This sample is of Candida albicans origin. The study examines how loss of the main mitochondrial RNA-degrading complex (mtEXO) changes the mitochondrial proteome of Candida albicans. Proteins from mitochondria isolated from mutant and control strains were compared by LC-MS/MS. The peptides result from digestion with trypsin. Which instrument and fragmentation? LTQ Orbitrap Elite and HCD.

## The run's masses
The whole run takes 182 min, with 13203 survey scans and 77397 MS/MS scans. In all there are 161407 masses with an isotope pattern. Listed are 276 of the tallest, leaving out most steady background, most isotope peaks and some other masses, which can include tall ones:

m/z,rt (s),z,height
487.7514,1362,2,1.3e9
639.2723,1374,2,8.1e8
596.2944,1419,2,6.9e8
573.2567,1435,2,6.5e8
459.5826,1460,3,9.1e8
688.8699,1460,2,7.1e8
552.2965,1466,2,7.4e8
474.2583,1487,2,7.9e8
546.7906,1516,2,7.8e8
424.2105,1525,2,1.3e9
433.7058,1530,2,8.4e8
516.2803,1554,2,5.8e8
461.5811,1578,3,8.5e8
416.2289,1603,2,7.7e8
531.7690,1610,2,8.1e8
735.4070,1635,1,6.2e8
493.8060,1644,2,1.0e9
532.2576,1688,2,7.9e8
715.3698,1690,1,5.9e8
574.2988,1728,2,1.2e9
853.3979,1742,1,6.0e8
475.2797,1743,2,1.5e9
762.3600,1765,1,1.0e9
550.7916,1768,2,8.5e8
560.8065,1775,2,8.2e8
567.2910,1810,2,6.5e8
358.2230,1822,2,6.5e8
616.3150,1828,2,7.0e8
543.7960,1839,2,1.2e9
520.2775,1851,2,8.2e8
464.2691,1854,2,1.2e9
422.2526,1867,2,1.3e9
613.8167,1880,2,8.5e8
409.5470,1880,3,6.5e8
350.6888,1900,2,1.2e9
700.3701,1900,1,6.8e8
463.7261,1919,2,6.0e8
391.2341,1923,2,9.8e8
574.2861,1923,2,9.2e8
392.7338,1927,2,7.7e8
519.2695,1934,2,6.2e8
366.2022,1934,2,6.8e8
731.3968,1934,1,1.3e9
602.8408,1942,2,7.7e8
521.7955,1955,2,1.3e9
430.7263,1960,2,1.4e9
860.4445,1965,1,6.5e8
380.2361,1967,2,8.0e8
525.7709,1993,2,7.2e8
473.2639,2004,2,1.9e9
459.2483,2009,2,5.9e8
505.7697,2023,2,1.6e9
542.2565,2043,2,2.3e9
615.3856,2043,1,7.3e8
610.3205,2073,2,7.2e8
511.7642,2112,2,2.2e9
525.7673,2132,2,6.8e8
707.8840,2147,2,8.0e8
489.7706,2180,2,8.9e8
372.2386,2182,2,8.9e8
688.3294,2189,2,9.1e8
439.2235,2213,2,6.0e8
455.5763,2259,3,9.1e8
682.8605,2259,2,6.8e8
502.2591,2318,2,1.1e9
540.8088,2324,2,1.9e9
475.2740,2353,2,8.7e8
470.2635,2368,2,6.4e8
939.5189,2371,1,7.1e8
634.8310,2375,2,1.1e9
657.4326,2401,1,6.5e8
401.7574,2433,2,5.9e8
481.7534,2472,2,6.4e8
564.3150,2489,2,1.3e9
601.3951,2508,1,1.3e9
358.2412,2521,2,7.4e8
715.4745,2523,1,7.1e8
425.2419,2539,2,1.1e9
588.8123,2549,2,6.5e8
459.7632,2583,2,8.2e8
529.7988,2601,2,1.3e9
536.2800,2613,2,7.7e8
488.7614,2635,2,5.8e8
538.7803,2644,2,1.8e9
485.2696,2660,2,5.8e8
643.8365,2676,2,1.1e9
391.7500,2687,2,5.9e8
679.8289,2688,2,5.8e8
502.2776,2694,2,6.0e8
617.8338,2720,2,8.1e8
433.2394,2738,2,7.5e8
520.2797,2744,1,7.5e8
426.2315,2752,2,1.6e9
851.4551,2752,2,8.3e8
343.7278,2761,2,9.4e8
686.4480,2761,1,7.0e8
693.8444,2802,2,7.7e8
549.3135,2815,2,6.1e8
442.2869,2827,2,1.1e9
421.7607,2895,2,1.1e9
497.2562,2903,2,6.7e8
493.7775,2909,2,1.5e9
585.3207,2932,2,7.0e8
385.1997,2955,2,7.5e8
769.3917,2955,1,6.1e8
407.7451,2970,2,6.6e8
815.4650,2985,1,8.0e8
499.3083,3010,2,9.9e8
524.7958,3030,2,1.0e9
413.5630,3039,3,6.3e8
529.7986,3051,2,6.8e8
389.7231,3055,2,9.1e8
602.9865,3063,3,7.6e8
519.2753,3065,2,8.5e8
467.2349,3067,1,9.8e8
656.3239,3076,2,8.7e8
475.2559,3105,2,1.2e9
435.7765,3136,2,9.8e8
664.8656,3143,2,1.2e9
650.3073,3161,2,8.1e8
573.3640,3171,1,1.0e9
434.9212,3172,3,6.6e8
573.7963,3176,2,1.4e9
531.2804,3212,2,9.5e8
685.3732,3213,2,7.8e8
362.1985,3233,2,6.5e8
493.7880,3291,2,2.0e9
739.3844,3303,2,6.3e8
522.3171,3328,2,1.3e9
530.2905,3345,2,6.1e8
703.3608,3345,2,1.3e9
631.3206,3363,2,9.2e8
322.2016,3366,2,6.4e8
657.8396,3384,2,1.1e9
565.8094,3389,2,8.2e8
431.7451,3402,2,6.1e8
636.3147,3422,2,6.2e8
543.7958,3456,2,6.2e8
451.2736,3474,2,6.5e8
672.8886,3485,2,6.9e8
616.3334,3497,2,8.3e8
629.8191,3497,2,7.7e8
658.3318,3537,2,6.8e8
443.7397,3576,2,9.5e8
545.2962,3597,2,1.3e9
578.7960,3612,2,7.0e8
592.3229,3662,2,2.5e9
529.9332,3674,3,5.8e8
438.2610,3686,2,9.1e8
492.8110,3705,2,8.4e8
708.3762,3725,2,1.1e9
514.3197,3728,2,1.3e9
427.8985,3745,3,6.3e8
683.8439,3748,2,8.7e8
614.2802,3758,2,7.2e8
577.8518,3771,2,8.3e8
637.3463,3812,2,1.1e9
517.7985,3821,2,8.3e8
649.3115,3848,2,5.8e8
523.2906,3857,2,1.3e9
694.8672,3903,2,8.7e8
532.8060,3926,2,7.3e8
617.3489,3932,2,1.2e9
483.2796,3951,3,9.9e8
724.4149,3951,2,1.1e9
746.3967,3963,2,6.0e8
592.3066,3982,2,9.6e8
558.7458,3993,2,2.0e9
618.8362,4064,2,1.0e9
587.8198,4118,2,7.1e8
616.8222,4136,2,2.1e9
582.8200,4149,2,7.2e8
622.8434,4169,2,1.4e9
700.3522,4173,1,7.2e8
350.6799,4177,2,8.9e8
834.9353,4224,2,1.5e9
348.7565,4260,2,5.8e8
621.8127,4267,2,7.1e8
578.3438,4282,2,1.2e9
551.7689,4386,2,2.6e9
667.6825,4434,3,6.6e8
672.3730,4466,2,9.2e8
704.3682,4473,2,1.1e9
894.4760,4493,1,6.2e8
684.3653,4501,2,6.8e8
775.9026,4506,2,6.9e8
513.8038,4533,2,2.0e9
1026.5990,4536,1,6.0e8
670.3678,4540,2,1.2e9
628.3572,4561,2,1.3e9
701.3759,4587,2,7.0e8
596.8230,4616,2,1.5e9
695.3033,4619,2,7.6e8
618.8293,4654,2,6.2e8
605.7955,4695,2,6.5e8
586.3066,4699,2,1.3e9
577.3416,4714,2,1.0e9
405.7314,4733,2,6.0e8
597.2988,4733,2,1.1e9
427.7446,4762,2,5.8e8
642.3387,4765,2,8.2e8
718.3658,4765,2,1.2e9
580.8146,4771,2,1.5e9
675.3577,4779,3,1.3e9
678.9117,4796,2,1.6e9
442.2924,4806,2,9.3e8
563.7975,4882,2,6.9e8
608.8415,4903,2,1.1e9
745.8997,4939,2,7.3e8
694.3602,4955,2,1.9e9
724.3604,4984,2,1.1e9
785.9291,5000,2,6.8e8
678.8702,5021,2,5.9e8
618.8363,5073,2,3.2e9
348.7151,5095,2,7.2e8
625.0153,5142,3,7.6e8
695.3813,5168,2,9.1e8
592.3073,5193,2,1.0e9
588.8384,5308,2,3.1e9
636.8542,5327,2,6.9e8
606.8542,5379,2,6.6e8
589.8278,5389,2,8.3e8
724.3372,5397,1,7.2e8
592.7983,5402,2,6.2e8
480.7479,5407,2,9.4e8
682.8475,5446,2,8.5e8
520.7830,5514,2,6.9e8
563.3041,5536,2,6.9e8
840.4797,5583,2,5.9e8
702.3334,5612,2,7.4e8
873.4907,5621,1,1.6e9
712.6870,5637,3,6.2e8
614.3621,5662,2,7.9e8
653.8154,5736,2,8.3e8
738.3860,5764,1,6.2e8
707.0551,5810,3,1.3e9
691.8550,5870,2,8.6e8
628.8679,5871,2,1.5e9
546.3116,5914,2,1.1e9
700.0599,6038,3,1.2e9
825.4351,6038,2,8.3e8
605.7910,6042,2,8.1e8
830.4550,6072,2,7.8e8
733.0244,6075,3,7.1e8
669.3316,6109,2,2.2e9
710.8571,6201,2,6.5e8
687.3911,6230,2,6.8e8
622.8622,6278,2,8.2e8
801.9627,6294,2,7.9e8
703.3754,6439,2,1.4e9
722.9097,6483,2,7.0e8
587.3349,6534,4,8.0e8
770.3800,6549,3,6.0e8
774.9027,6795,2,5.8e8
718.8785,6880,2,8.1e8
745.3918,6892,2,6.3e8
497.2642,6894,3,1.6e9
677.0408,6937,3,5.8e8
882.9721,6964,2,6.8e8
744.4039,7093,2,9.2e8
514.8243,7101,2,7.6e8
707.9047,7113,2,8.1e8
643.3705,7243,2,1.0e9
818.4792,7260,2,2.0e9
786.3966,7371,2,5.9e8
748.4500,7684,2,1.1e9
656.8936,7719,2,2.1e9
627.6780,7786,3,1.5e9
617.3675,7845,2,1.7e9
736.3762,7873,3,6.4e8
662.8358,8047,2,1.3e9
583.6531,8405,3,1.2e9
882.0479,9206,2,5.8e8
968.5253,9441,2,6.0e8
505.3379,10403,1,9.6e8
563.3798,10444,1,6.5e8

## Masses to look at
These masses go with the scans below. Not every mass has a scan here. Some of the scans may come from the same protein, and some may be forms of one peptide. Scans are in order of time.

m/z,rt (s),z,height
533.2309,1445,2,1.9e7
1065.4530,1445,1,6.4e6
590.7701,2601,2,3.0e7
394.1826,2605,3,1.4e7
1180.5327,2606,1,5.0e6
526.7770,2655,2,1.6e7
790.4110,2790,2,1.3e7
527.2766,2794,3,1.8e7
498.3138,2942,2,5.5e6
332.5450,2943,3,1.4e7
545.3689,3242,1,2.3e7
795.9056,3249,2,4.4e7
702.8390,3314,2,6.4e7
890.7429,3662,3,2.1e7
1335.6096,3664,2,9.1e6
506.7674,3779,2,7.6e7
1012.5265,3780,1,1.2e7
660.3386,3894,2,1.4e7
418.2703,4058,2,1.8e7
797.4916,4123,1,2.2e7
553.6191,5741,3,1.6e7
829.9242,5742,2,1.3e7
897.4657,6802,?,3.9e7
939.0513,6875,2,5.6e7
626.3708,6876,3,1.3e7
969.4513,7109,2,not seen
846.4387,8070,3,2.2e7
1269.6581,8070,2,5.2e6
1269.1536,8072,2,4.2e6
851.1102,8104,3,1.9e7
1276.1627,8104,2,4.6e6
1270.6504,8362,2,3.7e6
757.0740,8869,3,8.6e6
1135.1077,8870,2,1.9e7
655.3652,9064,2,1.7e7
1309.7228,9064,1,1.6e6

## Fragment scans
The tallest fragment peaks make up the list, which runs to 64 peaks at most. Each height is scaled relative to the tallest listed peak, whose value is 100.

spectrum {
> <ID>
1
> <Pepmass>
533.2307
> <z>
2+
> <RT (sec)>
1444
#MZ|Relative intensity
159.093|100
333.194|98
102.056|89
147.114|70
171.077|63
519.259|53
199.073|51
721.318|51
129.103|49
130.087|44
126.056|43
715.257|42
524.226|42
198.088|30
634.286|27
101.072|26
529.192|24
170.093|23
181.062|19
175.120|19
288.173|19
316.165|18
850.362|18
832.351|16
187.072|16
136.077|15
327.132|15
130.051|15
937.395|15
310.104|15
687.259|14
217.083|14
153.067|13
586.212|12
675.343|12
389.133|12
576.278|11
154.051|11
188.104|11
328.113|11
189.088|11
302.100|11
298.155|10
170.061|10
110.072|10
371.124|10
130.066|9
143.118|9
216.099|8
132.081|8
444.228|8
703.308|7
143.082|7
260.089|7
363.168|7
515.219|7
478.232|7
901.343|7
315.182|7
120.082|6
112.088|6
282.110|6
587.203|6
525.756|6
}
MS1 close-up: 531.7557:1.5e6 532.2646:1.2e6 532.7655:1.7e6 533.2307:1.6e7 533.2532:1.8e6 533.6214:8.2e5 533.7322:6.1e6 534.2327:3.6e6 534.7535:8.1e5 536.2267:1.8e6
Match: QSESDGEWK
Reliability: 0.99
Other contenders: -
Peaks accounted for: a1 (101.072); Imm-E (102.056); y1-H2O (129.103); y1-NH3 (130.087); y1 (147.114); Imm-W (159.093); GE internal (187.072); a2 (188.104); SE-CO internal (189.088); b2-H2O (198.088); b2-NH3 (199.073); b2 (216.099); SE internal (217.083); SDG internal (260.089); DGE internal (302.100); y2-H2O (315.182); y2-NH3 (316.165); b3-H2O (327.132); b3-NH3 (328.113); y2 (333.194); ESDG internal (389.133); y3-H2O (444.228); y4 (519.259); p-H2O(2+) (524.226); b5-H2O (529.192); b6-H2O (586.212); b6-NH3 (587.203); y5 (634.286); y6-H2O (703.308); b7-H2O (715.257); y6 (721.318); y7-H2O (832.351); y7 (850.362); b8-H2O (901.343); y8 (937.395)

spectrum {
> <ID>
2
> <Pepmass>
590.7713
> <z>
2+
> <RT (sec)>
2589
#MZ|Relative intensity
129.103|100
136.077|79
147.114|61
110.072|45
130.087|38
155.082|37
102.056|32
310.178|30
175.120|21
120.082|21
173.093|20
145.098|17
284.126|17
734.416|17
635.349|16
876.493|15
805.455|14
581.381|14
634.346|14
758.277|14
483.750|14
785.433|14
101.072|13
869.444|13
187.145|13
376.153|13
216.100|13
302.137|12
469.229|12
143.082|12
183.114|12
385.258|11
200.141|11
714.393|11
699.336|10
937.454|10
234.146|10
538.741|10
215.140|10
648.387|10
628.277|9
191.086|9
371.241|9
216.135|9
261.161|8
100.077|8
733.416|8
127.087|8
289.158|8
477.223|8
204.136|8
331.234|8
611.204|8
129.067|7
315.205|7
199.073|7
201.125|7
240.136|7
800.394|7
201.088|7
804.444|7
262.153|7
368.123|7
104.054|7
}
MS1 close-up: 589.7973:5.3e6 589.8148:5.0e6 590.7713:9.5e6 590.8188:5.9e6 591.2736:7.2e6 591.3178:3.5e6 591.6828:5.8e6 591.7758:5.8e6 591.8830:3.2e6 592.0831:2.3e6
Match: NEHDDFLYK
Reliability: 0.99
Other contenders: -
Peaks accounted for: Imm-E (102.056); Imm-H (110.072); Imm-F (120.082); y1-H2O (129.103); y1-NH3 (130.087); Imm-Y (136.077); y1 (147.114); a2 (216.100); y2 (310.178); HDD internal (368.123); y7(2+) (469.229); b5 (611.204); b6 (758.277); y6 (800.394); y7 (937.454)

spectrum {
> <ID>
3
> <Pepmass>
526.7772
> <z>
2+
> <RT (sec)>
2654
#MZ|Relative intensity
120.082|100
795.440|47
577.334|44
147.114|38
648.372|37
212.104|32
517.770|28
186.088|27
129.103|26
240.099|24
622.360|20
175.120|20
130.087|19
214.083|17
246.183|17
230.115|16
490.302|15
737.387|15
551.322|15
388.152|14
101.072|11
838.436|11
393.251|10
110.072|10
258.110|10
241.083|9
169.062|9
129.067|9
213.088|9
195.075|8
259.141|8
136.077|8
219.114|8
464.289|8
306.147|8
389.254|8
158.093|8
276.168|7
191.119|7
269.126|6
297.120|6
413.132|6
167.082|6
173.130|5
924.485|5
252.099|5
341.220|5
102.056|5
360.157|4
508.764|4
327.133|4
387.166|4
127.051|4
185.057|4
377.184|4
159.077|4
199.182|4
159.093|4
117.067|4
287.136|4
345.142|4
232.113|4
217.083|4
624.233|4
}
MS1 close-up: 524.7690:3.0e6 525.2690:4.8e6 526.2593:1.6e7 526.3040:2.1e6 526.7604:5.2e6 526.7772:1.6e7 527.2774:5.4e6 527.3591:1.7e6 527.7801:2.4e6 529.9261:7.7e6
Match: QEFASTITR
Reliability: 0.99
Other contenders: -
Peaks accounted for: a1 (101.072); Imm-E (102.056); Imm-F (120.082); y1-NH3 (158.093); AS internal (159.077); y1 (175.120); FA-CO internal (191.119); FA internal (219.114); a2 (230.115); b2-H2O (240.099); b2-NH3 (241.083); b2 (258.110); y2-NH3 (259.141); y2 (276.168); FAS internal (306.147); a3 (377.184); b3-H2O (387.166); b3-NH3 (388.152); y3 (389.254); y4 (490.302); p-H2O(2+) (517.770); y5 (577.334); y6 (648.372); y7 (795.440); y8 (924.485)

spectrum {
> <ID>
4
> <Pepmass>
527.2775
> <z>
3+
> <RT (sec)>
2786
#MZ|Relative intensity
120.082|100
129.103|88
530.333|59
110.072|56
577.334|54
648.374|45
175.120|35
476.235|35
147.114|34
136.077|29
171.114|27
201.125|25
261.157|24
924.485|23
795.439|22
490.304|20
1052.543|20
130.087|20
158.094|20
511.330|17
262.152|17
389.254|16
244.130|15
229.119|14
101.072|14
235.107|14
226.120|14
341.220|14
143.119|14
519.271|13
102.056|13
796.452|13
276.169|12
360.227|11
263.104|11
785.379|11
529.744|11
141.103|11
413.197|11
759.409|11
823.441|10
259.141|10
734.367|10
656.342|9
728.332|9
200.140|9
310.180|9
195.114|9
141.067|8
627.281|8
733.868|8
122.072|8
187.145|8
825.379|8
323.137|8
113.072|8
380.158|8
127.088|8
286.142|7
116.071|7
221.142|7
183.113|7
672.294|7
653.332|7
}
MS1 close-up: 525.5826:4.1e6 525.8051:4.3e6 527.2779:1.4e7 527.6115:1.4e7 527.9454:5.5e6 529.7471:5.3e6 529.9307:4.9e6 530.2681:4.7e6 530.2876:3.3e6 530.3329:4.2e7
Compared with scan 3, the neutral mass is about 527.27 Da heavier. Recurring here: scan 3's y1, y2, y3, y4, y5, y6, y7 and y8. Shifted by that mass: that scan's b2 to 785.379 (b7 here).
Match: IGNDKQEFASTITR
Reliability: 0.99
Other contenders: -
Peaks accounted for: Imm-Q (101.072); Imm-E (102.056); Imm-F (120.082); a2 (143.119); y1-NH3 (158.094); b2 (171.114); y1 (175.120); y2-NH3 (259.141); y2 (276.169); y3 (389.254); y4 (490.304); y5 (577.334); y6 (648.374); b6 (656.342); y13(2+) (733.868); y13(2+) iso1 (734.367); b7 (785.379); y7 (795.439); y8 (924.485); y9 (1052.543)

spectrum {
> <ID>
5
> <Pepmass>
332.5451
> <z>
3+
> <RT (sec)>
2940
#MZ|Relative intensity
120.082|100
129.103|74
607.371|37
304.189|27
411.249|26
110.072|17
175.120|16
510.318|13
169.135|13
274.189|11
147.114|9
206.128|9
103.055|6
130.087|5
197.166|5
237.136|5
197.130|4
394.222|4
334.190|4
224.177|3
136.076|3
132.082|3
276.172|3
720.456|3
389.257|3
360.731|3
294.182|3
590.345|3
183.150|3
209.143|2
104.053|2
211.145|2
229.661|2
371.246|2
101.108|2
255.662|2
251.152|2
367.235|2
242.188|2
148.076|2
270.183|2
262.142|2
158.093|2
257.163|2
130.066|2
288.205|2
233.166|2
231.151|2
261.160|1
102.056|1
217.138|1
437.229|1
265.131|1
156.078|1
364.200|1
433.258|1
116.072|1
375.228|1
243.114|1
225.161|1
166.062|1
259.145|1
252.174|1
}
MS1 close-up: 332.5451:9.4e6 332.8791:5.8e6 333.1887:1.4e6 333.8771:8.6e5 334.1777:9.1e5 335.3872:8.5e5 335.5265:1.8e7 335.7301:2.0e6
Match: FKLPVHVR
Reliability: 0.99
Other contenders: -
Peaks accounted for: Imm-K (101.108); Imm-H (110.072); Imm-F (120.082); y1-NH3 (158.093); PV-CO internal (169.135); y1 (175.120); LP-CO internal (183.150); PV internal (197.130); y3(2+) (206.128); VH-CO internal (209.143); LP internal (211.145); VH internal (237.136); KL internal (242.188); y4(2+) (255.662); y2-NH3 (257.163); b2-NH3 (259.145); y2 (274.189); b2 (276.172); y5(2+) (304.189); PVH internal (334.190); y6(2+) (360.731); b3-H2O (371.246); b3 (389.257); y3-NH3 (394.222); y3 (411.249); PVHV internal (433.258); y4 (510.318); y5-NH3 (590.345); y5 (607.371); y6 (720.456)

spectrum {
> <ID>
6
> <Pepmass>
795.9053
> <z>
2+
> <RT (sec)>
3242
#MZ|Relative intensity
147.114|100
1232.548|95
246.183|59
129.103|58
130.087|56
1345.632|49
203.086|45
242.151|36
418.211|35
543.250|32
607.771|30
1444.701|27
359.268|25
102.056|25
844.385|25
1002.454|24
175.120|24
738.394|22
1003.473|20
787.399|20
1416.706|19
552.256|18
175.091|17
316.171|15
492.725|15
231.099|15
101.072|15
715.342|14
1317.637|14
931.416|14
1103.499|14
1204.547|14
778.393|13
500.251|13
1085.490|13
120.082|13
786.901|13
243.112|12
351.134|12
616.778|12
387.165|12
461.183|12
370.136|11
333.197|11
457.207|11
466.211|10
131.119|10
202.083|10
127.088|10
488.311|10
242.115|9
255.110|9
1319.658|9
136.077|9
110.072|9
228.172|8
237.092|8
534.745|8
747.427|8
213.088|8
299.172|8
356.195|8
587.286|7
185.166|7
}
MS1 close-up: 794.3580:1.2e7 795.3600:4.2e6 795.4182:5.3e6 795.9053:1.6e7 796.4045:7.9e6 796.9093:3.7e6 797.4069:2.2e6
Match: DRDISQESATELVK
Reliability: 0.99
Other contenders: -
Peaks accounted for: Imm-Q (101.072); Imm-E (102.056); y1-H2O (129.103); y1-NH3 (130.087); y1 (147.114); TE-H2O internal (213.088); y2-H2O (228.172); TE internal (231.099); y2 (246.183); b2-NH3 (255.110); y3 (359.268); b3-NH3 (370.136); b3 (387.165); b8-H2O(2+) (457.207); b8(2+) (466.211); y4 (488.311); b9-H2O(2+) (492.725); b4 (500.251); b10-H2O(2+) (543.250); b10(2+) (552.256); b5 (587.286); b11-H2O(2+) (607.771); b11(2+) (616.778); b6 (715.342); y13(2+) (738.394); y7 (747.427); p-H2O(2+) (786.901); p-NH3(2+) (787.399); b7 (844.385); b8 (931.416); b9 (1002.454); b10-H2O (1085.490); b10 (1103.499); a11 (1204.547); b11 (1232.548); a12 (1317.637); b12 (1345.632); a13 (1416.706); b13 (1444.701)

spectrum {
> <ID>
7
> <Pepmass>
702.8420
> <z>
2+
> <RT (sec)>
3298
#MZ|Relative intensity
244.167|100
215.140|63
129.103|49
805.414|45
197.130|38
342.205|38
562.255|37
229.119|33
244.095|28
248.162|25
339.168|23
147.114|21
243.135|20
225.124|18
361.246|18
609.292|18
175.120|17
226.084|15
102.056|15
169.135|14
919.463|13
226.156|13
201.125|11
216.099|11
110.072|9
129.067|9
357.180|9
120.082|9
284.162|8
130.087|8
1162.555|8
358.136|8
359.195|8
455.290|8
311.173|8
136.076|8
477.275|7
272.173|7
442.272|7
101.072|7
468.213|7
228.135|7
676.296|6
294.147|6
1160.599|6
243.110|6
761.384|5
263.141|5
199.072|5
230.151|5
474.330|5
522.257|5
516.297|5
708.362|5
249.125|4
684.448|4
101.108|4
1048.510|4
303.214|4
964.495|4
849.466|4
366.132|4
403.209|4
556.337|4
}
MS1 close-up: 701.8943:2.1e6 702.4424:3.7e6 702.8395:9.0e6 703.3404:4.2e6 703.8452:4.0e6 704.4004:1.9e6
Match: ELNENPVSYDPK
Reliability: 0.99
Other contenders: -
Peaks accounted for: Imm-K (101.108); a1 (102.056); y1-H2O (129.103); y1-NH3 (130.087); Imm-Y (136.076); y1 (147.114); PV-CO internal (169.135); PV internal (197.130); a2 (215.140); NE-CO internal (216.099); b2-H2O (225.124); NE-H2O internal (226.084); y2-H2O (226.156); LN internal (228.135); b2 (243.135); NE internal (244.095); y2 (244.167); PVS internal (284.162); NPV internal (311.173); b3-H2O (339.168); b3 (357.180); NEN internal (358.136); y3 (359.195); SYD internal (366.132); y7(2+) (403.209); b4-H2O (468.213); y4 (522.257); PVSYD internal (562.255); y5 (609.292); y6 (708.362); y7 (805.414); y8 (919.463); y9 (1048.510); y10 (1162.555)

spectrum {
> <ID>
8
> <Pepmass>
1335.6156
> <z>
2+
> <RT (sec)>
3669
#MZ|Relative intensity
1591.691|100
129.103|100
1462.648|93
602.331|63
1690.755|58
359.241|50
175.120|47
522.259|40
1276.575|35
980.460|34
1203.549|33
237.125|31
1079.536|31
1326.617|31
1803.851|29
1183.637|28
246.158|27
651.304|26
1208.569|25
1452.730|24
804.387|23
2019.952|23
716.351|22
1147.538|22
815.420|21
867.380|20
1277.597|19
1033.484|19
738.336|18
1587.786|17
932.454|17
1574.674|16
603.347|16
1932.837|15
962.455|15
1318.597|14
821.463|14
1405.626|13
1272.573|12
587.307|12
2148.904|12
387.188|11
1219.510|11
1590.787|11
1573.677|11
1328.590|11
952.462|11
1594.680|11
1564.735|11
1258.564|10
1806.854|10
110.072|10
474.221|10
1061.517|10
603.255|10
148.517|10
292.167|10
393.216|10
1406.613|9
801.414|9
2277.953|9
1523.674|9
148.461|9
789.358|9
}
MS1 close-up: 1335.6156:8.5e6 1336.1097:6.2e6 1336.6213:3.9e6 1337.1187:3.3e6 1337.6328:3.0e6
Match: TYKEESELVEGEENTQSDQDIAR
Reliability: 0.99
Other contenders: -
Peaks accounted for: y1 (175.120); a2 (237.125); y2 (246.158); YK internal (292.167); y3 (359.241); KEE internal (387.188); b3 (393.216); KEES internal (474.221); b4 (522.259); y5 (602.331); b5 (651.304); b6 (738.336); y7 (804.387); b7 (867.380); y8 (932.454); a8 (952.462); b8-H2O (962.455); b8 (980.460); y9 (1033.484); b9-H2O (1061.517); b9 (1079.536); y10 (1147.538); y21(2+) (1203.549); b10 (1208.569); y11-H2O (1258.564); y11 (1276.575); p-H2O(2+) (1326.617); y12 (1405.626); y13 (1462.648); b13 (1523.674); y14-H2O (1573.677); y14-NH3 (1574.674); y14 (1591.691); y15 (1690.755); y16 (1803.851); y18 (2019.952)

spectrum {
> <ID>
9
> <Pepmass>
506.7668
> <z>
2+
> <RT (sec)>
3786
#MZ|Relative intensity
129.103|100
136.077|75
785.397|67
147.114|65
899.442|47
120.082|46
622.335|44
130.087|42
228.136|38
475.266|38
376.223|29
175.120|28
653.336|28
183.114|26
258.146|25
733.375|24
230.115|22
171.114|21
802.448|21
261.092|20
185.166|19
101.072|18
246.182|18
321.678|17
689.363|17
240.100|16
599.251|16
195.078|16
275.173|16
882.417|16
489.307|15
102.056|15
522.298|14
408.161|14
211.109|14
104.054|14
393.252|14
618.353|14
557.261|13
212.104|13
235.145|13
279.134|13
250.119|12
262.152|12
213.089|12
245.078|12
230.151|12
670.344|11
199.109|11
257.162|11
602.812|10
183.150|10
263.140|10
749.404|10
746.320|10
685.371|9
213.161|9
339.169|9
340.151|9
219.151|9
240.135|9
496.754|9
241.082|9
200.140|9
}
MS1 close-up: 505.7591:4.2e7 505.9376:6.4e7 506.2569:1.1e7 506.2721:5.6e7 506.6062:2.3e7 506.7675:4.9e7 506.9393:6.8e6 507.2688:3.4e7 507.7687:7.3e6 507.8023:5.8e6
Match: INYFNVSR
Reliability: 0.99
Other contenders: -
Peaks accounted for: Imm-F (120.082); Imm-Y (136.077); y1 (175.120); a2 (200.140); b2-NH3 (211.109); b2 (228.136); y2 (262.152); y4 (475.266); y5 (622.335); b6-H2O (733.375); y6 (785.397); y7-NH3 (882.417); y7 (899.442)
Further peaks fit a co-eluting peptide: LPTKDDIDELTQK/3 at m/z 505.94, with y1 (147.114); y2 (275.173); y3 (376.223); y4 (489.307); y5 (618.353); b6 (670.344)

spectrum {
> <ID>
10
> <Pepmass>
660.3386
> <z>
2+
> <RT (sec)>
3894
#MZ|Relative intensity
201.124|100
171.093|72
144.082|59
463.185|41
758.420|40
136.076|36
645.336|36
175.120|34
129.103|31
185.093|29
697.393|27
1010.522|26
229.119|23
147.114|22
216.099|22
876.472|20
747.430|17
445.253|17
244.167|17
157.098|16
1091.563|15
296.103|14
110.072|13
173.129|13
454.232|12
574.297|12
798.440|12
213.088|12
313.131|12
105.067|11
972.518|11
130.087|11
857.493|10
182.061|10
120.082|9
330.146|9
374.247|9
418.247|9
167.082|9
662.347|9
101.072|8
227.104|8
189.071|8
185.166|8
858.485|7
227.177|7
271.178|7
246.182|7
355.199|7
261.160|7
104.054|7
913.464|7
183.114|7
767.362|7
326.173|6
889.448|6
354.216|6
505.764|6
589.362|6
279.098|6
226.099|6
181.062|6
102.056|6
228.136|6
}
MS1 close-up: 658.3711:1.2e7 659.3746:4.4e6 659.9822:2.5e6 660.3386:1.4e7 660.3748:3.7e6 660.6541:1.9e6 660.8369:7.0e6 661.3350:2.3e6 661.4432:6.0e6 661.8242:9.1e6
Relative to scan 6, this peptide measures about 271.13 Da lighter. Shared peaks include that scan's y1, y2 and y7. Moved by the same mass: that scan's b4 to 229.119 (b2 here).
Match: DISQESATELVK
Reliability: 0.99
Other contenders: -
Peaks accounted for: Imm-Q (101.072); Imm-E (102.056); y1-H2O (129.103); y1-NH3 (130.087); y1 (147.114); a2 (201.124); b2 (229.119); y2 (246.182); y5 (589.362); y7 (747.430); y8 (876.472); y10 (1091.563)

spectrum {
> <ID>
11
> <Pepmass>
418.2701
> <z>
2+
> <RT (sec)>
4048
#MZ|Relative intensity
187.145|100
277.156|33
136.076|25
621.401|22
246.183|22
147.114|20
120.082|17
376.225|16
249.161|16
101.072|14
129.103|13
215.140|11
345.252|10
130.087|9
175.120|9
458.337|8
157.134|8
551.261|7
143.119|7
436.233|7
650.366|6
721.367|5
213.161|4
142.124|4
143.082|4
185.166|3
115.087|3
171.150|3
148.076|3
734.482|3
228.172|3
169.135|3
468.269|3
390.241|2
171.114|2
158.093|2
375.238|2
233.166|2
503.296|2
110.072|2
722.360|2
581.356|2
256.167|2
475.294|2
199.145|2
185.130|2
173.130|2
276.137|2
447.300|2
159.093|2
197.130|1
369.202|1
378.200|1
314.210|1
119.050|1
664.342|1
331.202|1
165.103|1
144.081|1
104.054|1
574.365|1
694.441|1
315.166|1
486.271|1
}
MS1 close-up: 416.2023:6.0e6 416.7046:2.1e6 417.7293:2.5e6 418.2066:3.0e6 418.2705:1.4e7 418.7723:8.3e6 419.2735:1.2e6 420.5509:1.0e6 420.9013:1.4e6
Match: TLYLVVK
Reliability: 0.99
Other contenders: -
Peaks accounted for: y1-H2O (129.103); y1-NH3 (130.087); Imm-Y (136.076); y1 (147.114); VV-CO internal (171.150); LV-CO internal (185.166); a2 (187.145); b2-H2O (197.130); VV internal (199.145); LV internal (213.161); b2 (215.140); y2-H2O (228.172); y2 (246.183); LY-CO internal (249.161); LY internal (277.156); y3 (345.252); YLV internal (376.225); LYL internal (390.241); y4 (458.337); YLVV internal (475.294); y5 (621.401); y6 (734.482)

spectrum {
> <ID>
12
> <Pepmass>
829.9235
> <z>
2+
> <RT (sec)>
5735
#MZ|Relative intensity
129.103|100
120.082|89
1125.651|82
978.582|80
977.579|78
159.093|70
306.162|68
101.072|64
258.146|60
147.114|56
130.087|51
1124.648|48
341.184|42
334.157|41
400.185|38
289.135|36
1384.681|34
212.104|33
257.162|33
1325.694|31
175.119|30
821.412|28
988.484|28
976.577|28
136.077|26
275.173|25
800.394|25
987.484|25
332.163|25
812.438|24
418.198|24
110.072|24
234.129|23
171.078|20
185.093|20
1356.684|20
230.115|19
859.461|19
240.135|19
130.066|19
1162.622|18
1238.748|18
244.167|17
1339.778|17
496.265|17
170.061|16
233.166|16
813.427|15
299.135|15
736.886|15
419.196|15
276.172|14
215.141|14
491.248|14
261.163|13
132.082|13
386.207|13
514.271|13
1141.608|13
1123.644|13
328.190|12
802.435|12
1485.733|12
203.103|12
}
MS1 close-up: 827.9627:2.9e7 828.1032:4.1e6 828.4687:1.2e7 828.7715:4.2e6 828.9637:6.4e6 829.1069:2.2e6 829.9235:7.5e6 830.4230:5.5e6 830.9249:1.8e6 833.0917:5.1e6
Match: WFYFRPGTLSEQK
Reliability: 0.99
Other contenders: -
Peaks accounted for: Imm-Q (101.072); Imm-F (120.082); y1-H2O (129.103); y1-NH3 (130.087); Imm-Y (136.077); y1 (147.114); Imm-W (159.093); y2-H2O (257.162); y2-NH3 (258.146); y2 (275.173); a2 (306.162); b2 (334.157); y3-H2O (386.207); y4 (491.248); y12(2+) (736.886); b5 (800.394); p-NH3(2+) (821.412); y8 (859.461); y10 (1162.622); y11 (1325.694); a11 (1356.684); b11 (1384.681)

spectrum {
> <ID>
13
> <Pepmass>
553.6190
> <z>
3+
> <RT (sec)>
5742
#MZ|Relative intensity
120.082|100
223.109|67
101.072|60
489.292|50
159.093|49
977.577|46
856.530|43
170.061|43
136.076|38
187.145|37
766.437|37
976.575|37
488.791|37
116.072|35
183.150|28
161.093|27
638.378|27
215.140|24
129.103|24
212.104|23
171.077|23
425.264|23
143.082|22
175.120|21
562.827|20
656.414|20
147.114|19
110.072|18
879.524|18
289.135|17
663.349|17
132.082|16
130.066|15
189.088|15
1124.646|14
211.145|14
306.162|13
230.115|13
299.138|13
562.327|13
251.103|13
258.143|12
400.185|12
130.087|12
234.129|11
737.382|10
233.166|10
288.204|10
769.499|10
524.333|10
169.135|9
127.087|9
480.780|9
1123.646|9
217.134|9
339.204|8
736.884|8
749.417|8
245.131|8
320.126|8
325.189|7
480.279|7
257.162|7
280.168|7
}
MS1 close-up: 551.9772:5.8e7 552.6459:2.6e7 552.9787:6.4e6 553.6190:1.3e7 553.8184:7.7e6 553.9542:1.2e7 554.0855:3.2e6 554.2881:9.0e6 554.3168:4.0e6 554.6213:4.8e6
Match: WFYFRPGTLSEQK
Reliability: 0.90
Other contenders: -
Peaks accounted for: Imm-Q (101.072); Imm-F (120.082); y1-H2O (129.103); y1-NH3 (130.087); Imm-Y (136.076); y1 (147.114); Imm-W (159.093); y2-H2O (257.162); y2-NH3 (258.143); a2 (306.162); y11(2+) (663.349); y12(2+) (736.884); y12(2+) iso1 (737.382)

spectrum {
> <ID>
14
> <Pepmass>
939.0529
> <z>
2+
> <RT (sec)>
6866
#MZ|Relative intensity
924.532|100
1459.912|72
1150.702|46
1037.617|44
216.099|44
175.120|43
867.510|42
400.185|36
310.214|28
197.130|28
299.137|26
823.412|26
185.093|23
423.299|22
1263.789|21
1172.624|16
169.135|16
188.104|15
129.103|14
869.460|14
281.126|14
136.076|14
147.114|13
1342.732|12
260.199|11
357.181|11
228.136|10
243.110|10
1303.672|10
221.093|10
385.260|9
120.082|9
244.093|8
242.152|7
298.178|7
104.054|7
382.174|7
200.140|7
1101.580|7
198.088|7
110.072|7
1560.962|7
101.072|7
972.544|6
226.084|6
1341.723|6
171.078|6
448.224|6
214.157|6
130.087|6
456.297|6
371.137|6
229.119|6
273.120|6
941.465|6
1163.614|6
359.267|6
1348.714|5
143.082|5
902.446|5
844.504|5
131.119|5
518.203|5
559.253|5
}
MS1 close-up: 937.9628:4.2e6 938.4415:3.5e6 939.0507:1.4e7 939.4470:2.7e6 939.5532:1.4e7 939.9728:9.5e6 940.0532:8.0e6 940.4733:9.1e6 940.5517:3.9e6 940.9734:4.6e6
Match: NTTTPVILIGPGTGVAPLR
Reliability: 0.99
Other contenders: -
Peaks accounted for: PV-CO internal (169.135); y1 (175.120); a2 (188.104); PV internal (197.130); b2-H2O (198.088); b2 (216.099); GVA internal (228.136); TPV internal (298.178); b3-H2O (299.137); PVI internal (310.214); y3 (385.260); b4-H2O (400.185); PVIL internal (423.299); y4 (456.297); y9 (867.510); y10 (924.532); y11 (1037.617); y12 (1150.702); y13 (1263.789); y15 (1459.912); y16 (1560.962)
Further peaks fit a co-eluting peptide: YGLNQMAEEQENLVLK/2 at m/z 939.97, with y1 (147.114); b2 (221.093); y2 (260.199); y3 (359.267); b4 (448.224); y8 (972.544); y9 (1101.580); y10 (1172.624); y11 (1303.672)

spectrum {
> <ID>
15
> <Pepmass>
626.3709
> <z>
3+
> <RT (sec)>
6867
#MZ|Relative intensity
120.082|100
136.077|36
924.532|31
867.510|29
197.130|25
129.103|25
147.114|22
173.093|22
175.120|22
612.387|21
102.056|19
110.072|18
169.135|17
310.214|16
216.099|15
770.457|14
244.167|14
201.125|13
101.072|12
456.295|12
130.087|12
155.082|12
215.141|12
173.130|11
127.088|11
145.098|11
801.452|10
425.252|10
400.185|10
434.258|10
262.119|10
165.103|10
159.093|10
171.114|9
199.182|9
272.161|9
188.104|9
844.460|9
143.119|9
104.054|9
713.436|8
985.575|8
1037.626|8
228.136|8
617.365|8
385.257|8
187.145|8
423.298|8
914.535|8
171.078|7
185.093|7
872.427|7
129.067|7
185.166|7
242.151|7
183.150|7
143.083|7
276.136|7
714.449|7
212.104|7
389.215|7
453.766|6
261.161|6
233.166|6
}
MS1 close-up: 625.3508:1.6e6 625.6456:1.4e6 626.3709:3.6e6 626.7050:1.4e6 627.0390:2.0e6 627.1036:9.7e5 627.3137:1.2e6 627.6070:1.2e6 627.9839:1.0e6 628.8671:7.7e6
The same neutral mass as scan 14, in a different charge state and at about the same time. The peaks in common include scan 14's b2, y1, y3, y4, y9, y10 and y11.
Match: NTTTPVILIGPGTGVAPLR
Reliability: 0.99
Other contenders: -
Peaks accounted for: y1 (175.120); a2 (188.104); GPG internal (212.104); b2 (216.099); GVA internal (228.136); PVI internal (310.214); y3 (385.257); b4-H2O (400.185); PVIL internal (423.298); y9-H2O(2+) (425.252); y9(2+) (434.258); y10-H2O(2+) (453.766); y4 (456.295); y6 (612.387); y7 (713.436); y8 (770.457); y9 (867.510); y10 (924.532); y11 (1037.626)

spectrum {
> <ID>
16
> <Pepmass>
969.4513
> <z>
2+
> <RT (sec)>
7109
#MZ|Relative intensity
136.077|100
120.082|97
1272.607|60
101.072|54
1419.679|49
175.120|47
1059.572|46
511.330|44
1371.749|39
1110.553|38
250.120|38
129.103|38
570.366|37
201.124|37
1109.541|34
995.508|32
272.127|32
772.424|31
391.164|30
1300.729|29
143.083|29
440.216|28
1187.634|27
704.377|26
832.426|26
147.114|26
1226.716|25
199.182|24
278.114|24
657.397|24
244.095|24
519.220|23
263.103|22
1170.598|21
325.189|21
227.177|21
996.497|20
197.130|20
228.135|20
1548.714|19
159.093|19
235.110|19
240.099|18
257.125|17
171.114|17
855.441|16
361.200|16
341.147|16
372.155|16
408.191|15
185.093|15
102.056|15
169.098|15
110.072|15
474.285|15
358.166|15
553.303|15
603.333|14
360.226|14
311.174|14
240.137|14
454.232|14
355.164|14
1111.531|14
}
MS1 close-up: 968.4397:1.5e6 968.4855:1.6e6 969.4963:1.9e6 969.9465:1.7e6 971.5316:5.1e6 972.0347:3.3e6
Match: FDQQFYNYQTELWR
Reliability: 0.99
Other contenders: -
Peaks accounted for: Imm-Q (101.072); Imm-E (102.056); Imm-F (120.082); Imm-Y (136.077); Imm-W (159.093); y1 (175.120); a2 (235.110); b2 (263.103); y2 (361.200); DQQ internal (372.155); b3 (391.164); y3 (474.285); b4 (519.220); y4 (603.333); y5 (704.377); y6 (832.426); y7 (995.508); y8 (1109.541); y8 iso1 (1110.553); y9 (1272.607); y10 (1419.679)

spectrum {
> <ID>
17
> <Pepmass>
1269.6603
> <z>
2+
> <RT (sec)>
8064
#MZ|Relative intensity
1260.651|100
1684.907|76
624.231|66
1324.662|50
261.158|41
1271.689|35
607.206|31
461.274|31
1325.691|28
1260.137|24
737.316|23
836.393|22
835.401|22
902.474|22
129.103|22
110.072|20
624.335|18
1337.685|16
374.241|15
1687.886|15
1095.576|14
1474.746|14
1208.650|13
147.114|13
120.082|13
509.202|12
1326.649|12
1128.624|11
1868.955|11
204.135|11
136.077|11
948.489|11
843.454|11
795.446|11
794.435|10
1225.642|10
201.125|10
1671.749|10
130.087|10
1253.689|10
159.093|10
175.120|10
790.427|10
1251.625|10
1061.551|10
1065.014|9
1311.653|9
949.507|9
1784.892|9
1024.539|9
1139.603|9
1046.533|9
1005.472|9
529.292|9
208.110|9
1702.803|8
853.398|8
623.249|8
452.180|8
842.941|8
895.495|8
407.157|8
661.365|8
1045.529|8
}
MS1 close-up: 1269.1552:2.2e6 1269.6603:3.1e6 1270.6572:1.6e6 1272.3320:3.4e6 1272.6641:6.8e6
Match: QPENGDLVPLHELAETGLYSIGGK with an M+1 precursor
Reliability: 0.99
Other contenders: -
Peaks accounted for: Imm-H (110.072); y1-H2O (129.103); y1-NH3 (130.087); Imm-Y (136.077); y1 (147.114); SI internal (201.125); y2 (204.135); b2-H2O (208.110); y3 (261.158); y4 (374.241); b4-NH3 (452.180); y5 (461.274); b5-NH3 (509.202); b6-H2O (623.249); b6-NH3 (624.231); y6 (624.335); PLHELA internal (661.365); b7-NH3 (737.316); y8 (794.435); b8-H2O (835.401); b8-NH3 (836.393); y16(2+) (842.941); b8 (853.398); y9 (895.495); b18-H2O(2+) (948.489); y10 (1024.539); b10-H2O (1045.529); b10-NH3 (1046.533); y11 (1095.576); y12 (1208.650); p-H2O(2+) (1260.137); p-NH3(2+) (1260.651); b12-H2O (1311.653); y13 (1337.685); y14 (1474.746); y16 (1684.907)

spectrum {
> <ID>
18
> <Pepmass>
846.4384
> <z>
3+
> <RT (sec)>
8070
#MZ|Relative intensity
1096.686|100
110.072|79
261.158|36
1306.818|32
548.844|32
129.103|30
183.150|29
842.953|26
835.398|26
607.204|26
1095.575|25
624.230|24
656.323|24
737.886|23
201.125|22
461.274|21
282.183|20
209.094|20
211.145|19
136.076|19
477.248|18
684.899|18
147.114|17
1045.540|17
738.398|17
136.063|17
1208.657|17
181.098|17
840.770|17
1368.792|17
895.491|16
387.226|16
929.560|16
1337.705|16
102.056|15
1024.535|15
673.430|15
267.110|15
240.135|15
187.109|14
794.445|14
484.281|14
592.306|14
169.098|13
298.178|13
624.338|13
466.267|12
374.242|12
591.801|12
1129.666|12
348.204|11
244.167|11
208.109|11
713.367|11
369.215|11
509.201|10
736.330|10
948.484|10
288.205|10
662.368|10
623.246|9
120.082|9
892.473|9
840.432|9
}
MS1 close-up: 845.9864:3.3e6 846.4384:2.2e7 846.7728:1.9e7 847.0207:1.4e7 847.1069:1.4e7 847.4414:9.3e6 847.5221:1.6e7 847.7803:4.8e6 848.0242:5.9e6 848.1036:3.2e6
Match: QPENGDLVPLHELAETGLYSIGGK
Reliability: 0.99
Other contenders: -
Peaks accounted for: Imm-E (102.056); Imm-H (110.072); y1-H2O (129.103); Imm-Y (136.076); y1 (147.114); PL-CO internal (183.150); y2-NH3 (187.109); b2-H2O (208.109); b2-NH3 (209.094); PL internal (211.145); y3 (261.158); HE internal (267.110); PLH internal (348.204); y7(2+) (369.215); y4 (374.242); y5 (461.274); PLHE internal (477.248); b5-NH3 (509.201); b11-H2O(2+) (591.801); b11-H2O(2+) iso1 (592.306); b6-H2O (623.246); b6-NH3 (624.230); y6 (624.338); b12-H2O(2+) (656.323); b7-H2O (736.330); y14(2+) (737.886); y8 (794.445); b8-H2O (835.398); p-H2O(3+) (840.432); p-NH3(3+) (840.770); y16(2+) (842.953); y9 (895.491); b18-H2O(2+) (948.484); y10 (1024.535); b10-H2O (1045.540); y11 (1095.575); y12 (1208.657); y13 (1337.705)
Further peaks fit a co-eluting peptide: LSVSPIPAAALGGSLVLK/2 at m/z 847.02, with b2 (201.125); b4 (387.226); b5 (484.281); y7 (673.430); y12 (1096.686); y14 (1306.818)

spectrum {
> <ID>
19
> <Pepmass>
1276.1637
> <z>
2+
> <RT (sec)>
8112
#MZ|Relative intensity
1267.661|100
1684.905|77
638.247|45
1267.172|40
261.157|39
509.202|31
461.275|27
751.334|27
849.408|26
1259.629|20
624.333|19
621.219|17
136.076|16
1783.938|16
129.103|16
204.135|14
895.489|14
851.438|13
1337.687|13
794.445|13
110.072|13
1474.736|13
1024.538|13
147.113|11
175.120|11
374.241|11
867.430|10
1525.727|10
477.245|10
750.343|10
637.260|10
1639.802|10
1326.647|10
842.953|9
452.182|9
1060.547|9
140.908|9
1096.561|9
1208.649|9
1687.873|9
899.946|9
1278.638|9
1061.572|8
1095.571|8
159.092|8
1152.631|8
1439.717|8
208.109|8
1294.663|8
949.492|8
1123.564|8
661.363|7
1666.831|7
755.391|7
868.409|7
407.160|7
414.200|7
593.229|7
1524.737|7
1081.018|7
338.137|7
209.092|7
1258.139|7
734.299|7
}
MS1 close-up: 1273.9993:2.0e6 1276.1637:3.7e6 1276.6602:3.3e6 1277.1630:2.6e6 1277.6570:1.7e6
Relative to scan 18, this peptide measures about 14.02 Da heavier. The peaks in common include scan 18's y6, y8, y9, y10, y11, y12, y13 and y16(2+).
Match: QPENGD(me)LVPLHELAETGLYSIGGK
Reliability: 0.90
Other contenders: -
Peaks accounted for: Imm-H (110.072); y1-H2O (129.103); Imm-Y (136.076); y1 (147.113); y2 (204.135); b2-H2O (208.109); b2-NH3 (209.092); y3 (261.157); b3-NH3 (338.137); y4 (374.241); NGD(me)L internal (414.200); b4-NH3 (452.182); y5 (461.275); PLHE internal (477.245); b5-NH3 (509.202); y6 (624.333); b6-H2O (637.260); b6-NH3 (638.247); b7-H2O (750.343); b7-NH3 (751.334); b14-H2O(2+) (755.391); y8 (794.445); y16(2+) (842.953); b8-H2O (849.408); b8 (867.430); y9 (895.489); y10 (1024.538); b10-NH3 (1060.547); b20-NH3(2+) (1081.018); y11 (1095.571); y12 (1208.649); p-H2O(2+) (1267.172); p-NH3(2+) (1267.661); b12-NH3 (1326.647); y13 (1337.687); b13-NH3 (1439.717); y14 (1474.736); b15-NH3 (1639.802); y16 (1684.905); y17 (1783.938)

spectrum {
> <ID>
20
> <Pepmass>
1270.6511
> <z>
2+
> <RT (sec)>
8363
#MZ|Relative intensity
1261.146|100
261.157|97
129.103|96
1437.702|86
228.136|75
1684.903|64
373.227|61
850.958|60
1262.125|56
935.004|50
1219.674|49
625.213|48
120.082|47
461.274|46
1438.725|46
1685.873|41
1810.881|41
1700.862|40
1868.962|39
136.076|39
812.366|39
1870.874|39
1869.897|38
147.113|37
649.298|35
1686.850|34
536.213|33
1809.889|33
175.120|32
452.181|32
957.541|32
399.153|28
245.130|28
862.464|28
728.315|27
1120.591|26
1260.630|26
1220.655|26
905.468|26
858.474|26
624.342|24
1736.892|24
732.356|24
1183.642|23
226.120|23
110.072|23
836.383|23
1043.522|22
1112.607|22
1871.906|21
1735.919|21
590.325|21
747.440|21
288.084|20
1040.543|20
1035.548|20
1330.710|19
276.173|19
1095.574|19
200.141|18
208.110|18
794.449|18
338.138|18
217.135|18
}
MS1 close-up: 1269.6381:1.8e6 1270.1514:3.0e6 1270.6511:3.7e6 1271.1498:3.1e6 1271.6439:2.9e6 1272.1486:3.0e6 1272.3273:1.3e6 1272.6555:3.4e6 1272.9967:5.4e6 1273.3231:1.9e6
Match: QPEN(deam)GDLVPLHELAETGLYSIGGK with an M+2 precursor
Reliability: 0.90
Other contenders: -
Peaks accounted for: Imm-H (110.072); y1-H2O (129.103); Imm-Y (136.076); y1 (147.113); b2-H2O (208.110); b2 (226.120); IGG internal (228.136); y3 (261.157); N(deam)GD internal (288.084); b3-NH3 (338.138); PEN(deam)G internal (399.153); b4-H2O (452.181); y5 (461.274); y6 (624.342); b6-NH3 (625.213); y8 (794.449); b8-H2O (836.383); y11 (1095.574); p-H2O(2+) (1260.630); y16 (1684.903)

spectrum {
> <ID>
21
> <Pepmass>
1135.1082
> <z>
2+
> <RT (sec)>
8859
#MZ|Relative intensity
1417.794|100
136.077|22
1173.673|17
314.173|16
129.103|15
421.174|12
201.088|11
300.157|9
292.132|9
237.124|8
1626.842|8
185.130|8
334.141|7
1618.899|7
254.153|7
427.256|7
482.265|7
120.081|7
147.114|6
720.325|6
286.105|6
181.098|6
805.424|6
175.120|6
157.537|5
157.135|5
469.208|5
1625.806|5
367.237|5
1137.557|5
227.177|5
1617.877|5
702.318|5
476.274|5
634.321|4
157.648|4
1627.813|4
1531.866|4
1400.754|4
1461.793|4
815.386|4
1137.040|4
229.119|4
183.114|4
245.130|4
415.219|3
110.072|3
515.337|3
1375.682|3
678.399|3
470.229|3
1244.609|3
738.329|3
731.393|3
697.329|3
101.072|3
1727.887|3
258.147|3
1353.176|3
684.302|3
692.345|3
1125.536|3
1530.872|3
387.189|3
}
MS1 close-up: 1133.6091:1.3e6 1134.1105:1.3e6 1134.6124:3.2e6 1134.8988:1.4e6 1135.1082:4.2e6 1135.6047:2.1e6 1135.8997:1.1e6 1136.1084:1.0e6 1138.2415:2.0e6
Match: ALDSTYSIPFPSPITYGAVIR with an M+1 precursor
Reliability: 0.99
Other contenders: -
Peaks accounted for: Imm-F (120.081); Imm-Y (136.077); a2 (157.135); y1 (175.120); b2 (185.130); LD internal (229.119); PF internal (245.130); YGA internal (292.132); b3 (300.157); b4 (387.189); b5-H2O (470.229); y5 (515.337); y6 (678.399); b7-H2O (720.325); b7 (738.329); y11 (1173.673); y13-NH3 (1400.754); y13 (1417.794); y14 (1530.872); y14 iso1 (1531.866)

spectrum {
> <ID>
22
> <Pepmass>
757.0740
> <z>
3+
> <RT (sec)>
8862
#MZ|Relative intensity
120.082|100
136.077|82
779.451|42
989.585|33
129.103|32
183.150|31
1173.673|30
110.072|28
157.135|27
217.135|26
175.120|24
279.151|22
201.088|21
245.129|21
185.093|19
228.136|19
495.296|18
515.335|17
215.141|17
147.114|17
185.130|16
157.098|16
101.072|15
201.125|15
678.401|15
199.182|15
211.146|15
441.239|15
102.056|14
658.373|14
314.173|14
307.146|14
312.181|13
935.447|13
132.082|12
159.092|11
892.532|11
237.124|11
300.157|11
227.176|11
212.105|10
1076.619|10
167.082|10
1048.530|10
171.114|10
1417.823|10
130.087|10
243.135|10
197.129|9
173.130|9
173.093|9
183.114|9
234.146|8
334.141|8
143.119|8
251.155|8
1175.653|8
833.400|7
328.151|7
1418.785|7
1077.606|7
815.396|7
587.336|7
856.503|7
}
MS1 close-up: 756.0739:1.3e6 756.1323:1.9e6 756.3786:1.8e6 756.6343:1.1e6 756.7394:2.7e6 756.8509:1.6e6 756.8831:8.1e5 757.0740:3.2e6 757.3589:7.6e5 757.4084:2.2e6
Match: ALDSTYSIPFPSPITYGAVIR with an M+1 precursor
Reliability: 0.99
Other contenders: -
Peaks accounted for: Imm-F (120.082); Imm-Y (136.077); AV-CO internal (143.119); PS-CO internal (157.098); a2 (157.135); PS-H2O internal (167.082); AV internal (171.114); SI-CO internal (173.130); y1 (175.120); SI-H2O internal (183.114); IP-CO internal (183.150); PS internal (185.093); b2 (185.130); IT-H2O internal (197.129); SI internal (201.125); IP internal (211.146); IT internal (215.141); PF-CO internal (217.135); GAV internal (228.136); PF internal (245.129); b3 (300.157); y9(2+) (495.296); y5 (515.335); y11(2+) (587.336); y6 (678.401); y7 (779.451); y8 (892.532); y9 (989.585); y10 (1076.619); y11 (1173.673)

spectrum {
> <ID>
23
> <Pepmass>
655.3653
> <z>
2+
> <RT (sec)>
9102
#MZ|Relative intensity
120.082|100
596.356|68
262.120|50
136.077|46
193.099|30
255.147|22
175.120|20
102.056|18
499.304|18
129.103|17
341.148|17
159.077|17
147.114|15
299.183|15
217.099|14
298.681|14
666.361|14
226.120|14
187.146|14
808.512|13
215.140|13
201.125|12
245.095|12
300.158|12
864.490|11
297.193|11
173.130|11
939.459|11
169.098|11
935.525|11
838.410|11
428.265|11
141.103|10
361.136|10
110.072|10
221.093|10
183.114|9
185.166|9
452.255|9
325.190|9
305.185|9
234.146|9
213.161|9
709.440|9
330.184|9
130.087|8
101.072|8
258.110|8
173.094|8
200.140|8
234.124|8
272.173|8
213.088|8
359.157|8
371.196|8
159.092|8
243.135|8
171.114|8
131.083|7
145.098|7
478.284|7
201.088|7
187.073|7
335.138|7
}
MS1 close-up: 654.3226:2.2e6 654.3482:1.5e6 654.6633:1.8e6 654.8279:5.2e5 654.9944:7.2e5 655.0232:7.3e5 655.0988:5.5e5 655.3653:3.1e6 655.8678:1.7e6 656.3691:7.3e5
Match: FNIADALLFASK
Reliability: 0.99
Other contenders: -
Peaks accounted for: Imm-F (120.082); y1-H2O (129.103); y1-NH3 (130.087); y1 (147.114); a2 (234.124); y2 (234.146); b2-NH3 (245.095); ADA internal (258.110); b2 (262.120); IAD internal (300.158); y3 (305.185); IADA internal (371.196); y4 (452.255); y8 (864.490); y9 (935.525)

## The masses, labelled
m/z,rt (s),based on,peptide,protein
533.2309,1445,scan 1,QSESDGEWK,Large ribosomal subunit protein mL46 (Q59X93)
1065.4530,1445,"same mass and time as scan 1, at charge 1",QSESDGEWK,Large ribosomal subunit protein mL46 (Q59X93)
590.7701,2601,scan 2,NEHDDFLYK,NCP1
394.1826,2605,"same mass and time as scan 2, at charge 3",NEHDDFLYK,NCP1
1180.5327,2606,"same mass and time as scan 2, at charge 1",NEHDDFLYK,NCP1
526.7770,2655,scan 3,QEFASTITR,NCP1
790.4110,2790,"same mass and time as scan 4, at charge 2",IGNDKQEFASTITR,NCP1
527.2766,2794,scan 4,IGNDKQEFASTITR,NCP1
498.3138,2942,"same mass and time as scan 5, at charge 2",FKLPVHVR,NCP1
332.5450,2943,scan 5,FKLPVHVR,NCP1
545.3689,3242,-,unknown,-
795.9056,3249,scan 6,DRDISQESATELVK,NCP1
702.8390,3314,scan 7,ELNENPVSYDPK,Large ribosomal subunit protein mL46 (Q59X93)
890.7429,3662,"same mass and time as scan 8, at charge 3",TYKEESELVEGEENTQSDQDIAR,Large ribosomal subunit protein mL46 (Q59X93)
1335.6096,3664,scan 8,TYKEESELVEGEENTQSDQDIAR,Large ribosomal subunit protein mL46 (Q59X93)
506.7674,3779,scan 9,INYFNVSR,Large ribosomal subunit protein mL46 (Q59X93)
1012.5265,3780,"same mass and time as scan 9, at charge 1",INYFNVSR,Large ribosomal subunit protein mL46 (Q59X93)
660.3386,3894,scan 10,DISQESATELVK,NCP1
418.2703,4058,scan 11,TLYLVVK,Large ribosomal subunit protein mL46 (Q59X93)
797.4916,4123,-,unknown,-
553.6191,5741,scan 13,WFYFRPGTLSEQK,Large ribosomal subunit protein mL46 (Q59X93)
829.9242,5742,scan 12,WFYFRPGTLSEQK,Large ribosomal subunit protein mL46 (Q59X93)
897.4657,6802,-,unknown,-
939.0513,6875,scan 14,NTTTPVILIGPGTGVAPLR,NCP1
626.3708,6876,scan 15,NTTTPVILIGPGTGVAPLR,NCP1
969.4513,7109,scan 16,FDQQFYNYQTELWR,Large ribosomal subunit protein mL46 (Q59X93)
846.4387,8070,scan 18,QPENGDLVPLHELAETGLYSIGGK,Large ribosomal subunit protein mL46 (Q59X93)
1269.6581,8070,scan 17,QPENGDLVPLHELAETGLYSIGGK with an M+1 precursor,Large ribosomal subunit protein mL46 (Q59X93)
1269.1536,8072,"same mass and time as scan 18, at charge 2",QPENGDLVPLHELAETGLYSIGGK,Large ribosomal subunit protein mL46 (Q59X93)
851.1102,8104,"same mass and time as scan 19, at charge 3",QPENGD(me)LVPLHELAETGLYSIGGK,Large ribosomal subunit protein mL46 (Q59X93)
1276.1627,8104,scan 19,QPENGD(me)LVPLHELAETGLYSIGGK,Large ribosomal subunit protein mL46 (Q59X93)
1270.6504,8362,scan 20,QPEN(deam)GDLVPLHELAETGLYSIGGK with an M+2 precursor,Large ribosomal subunit protein mL46 (Q59X93)
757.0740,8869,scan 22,ALDSTYSIPFPSPITYGAVIR with an M+1 precursor,NCP1
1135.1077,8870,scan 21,ALDSTYSIPFPSPITYGAVIR with an M+1 precursor,NCP1
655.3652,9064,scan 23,FNIADALLFASK,NCP1
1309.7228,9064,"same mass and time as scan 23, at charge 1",FNIADALLFASK,NCP1

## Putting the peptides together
- Scans 1, 7, 8, 9, 11, 12, 13, 16, 17, 18, 19 and 20: 8 peptides of Large ribosomal subunit protein mL46 (CAALFM_C500820WA, Q59X93). These scans cover residues 43-56, 65-77, 80-91, 118-140, 167-182, 188-211 and 213-220 of its 283 residues.
- Scans 2, 3, 4, 5, 6, 10, 14, 15, 21, 22 and 23: 9 peptides of NADPH--cytochrome P450 reductase (NCP1, A0A1D8PLR7). These scans cover residues 337-357, 390-403, 406-417, 509-516, 525-543, 570-578 and 654-667 of its 680 residues.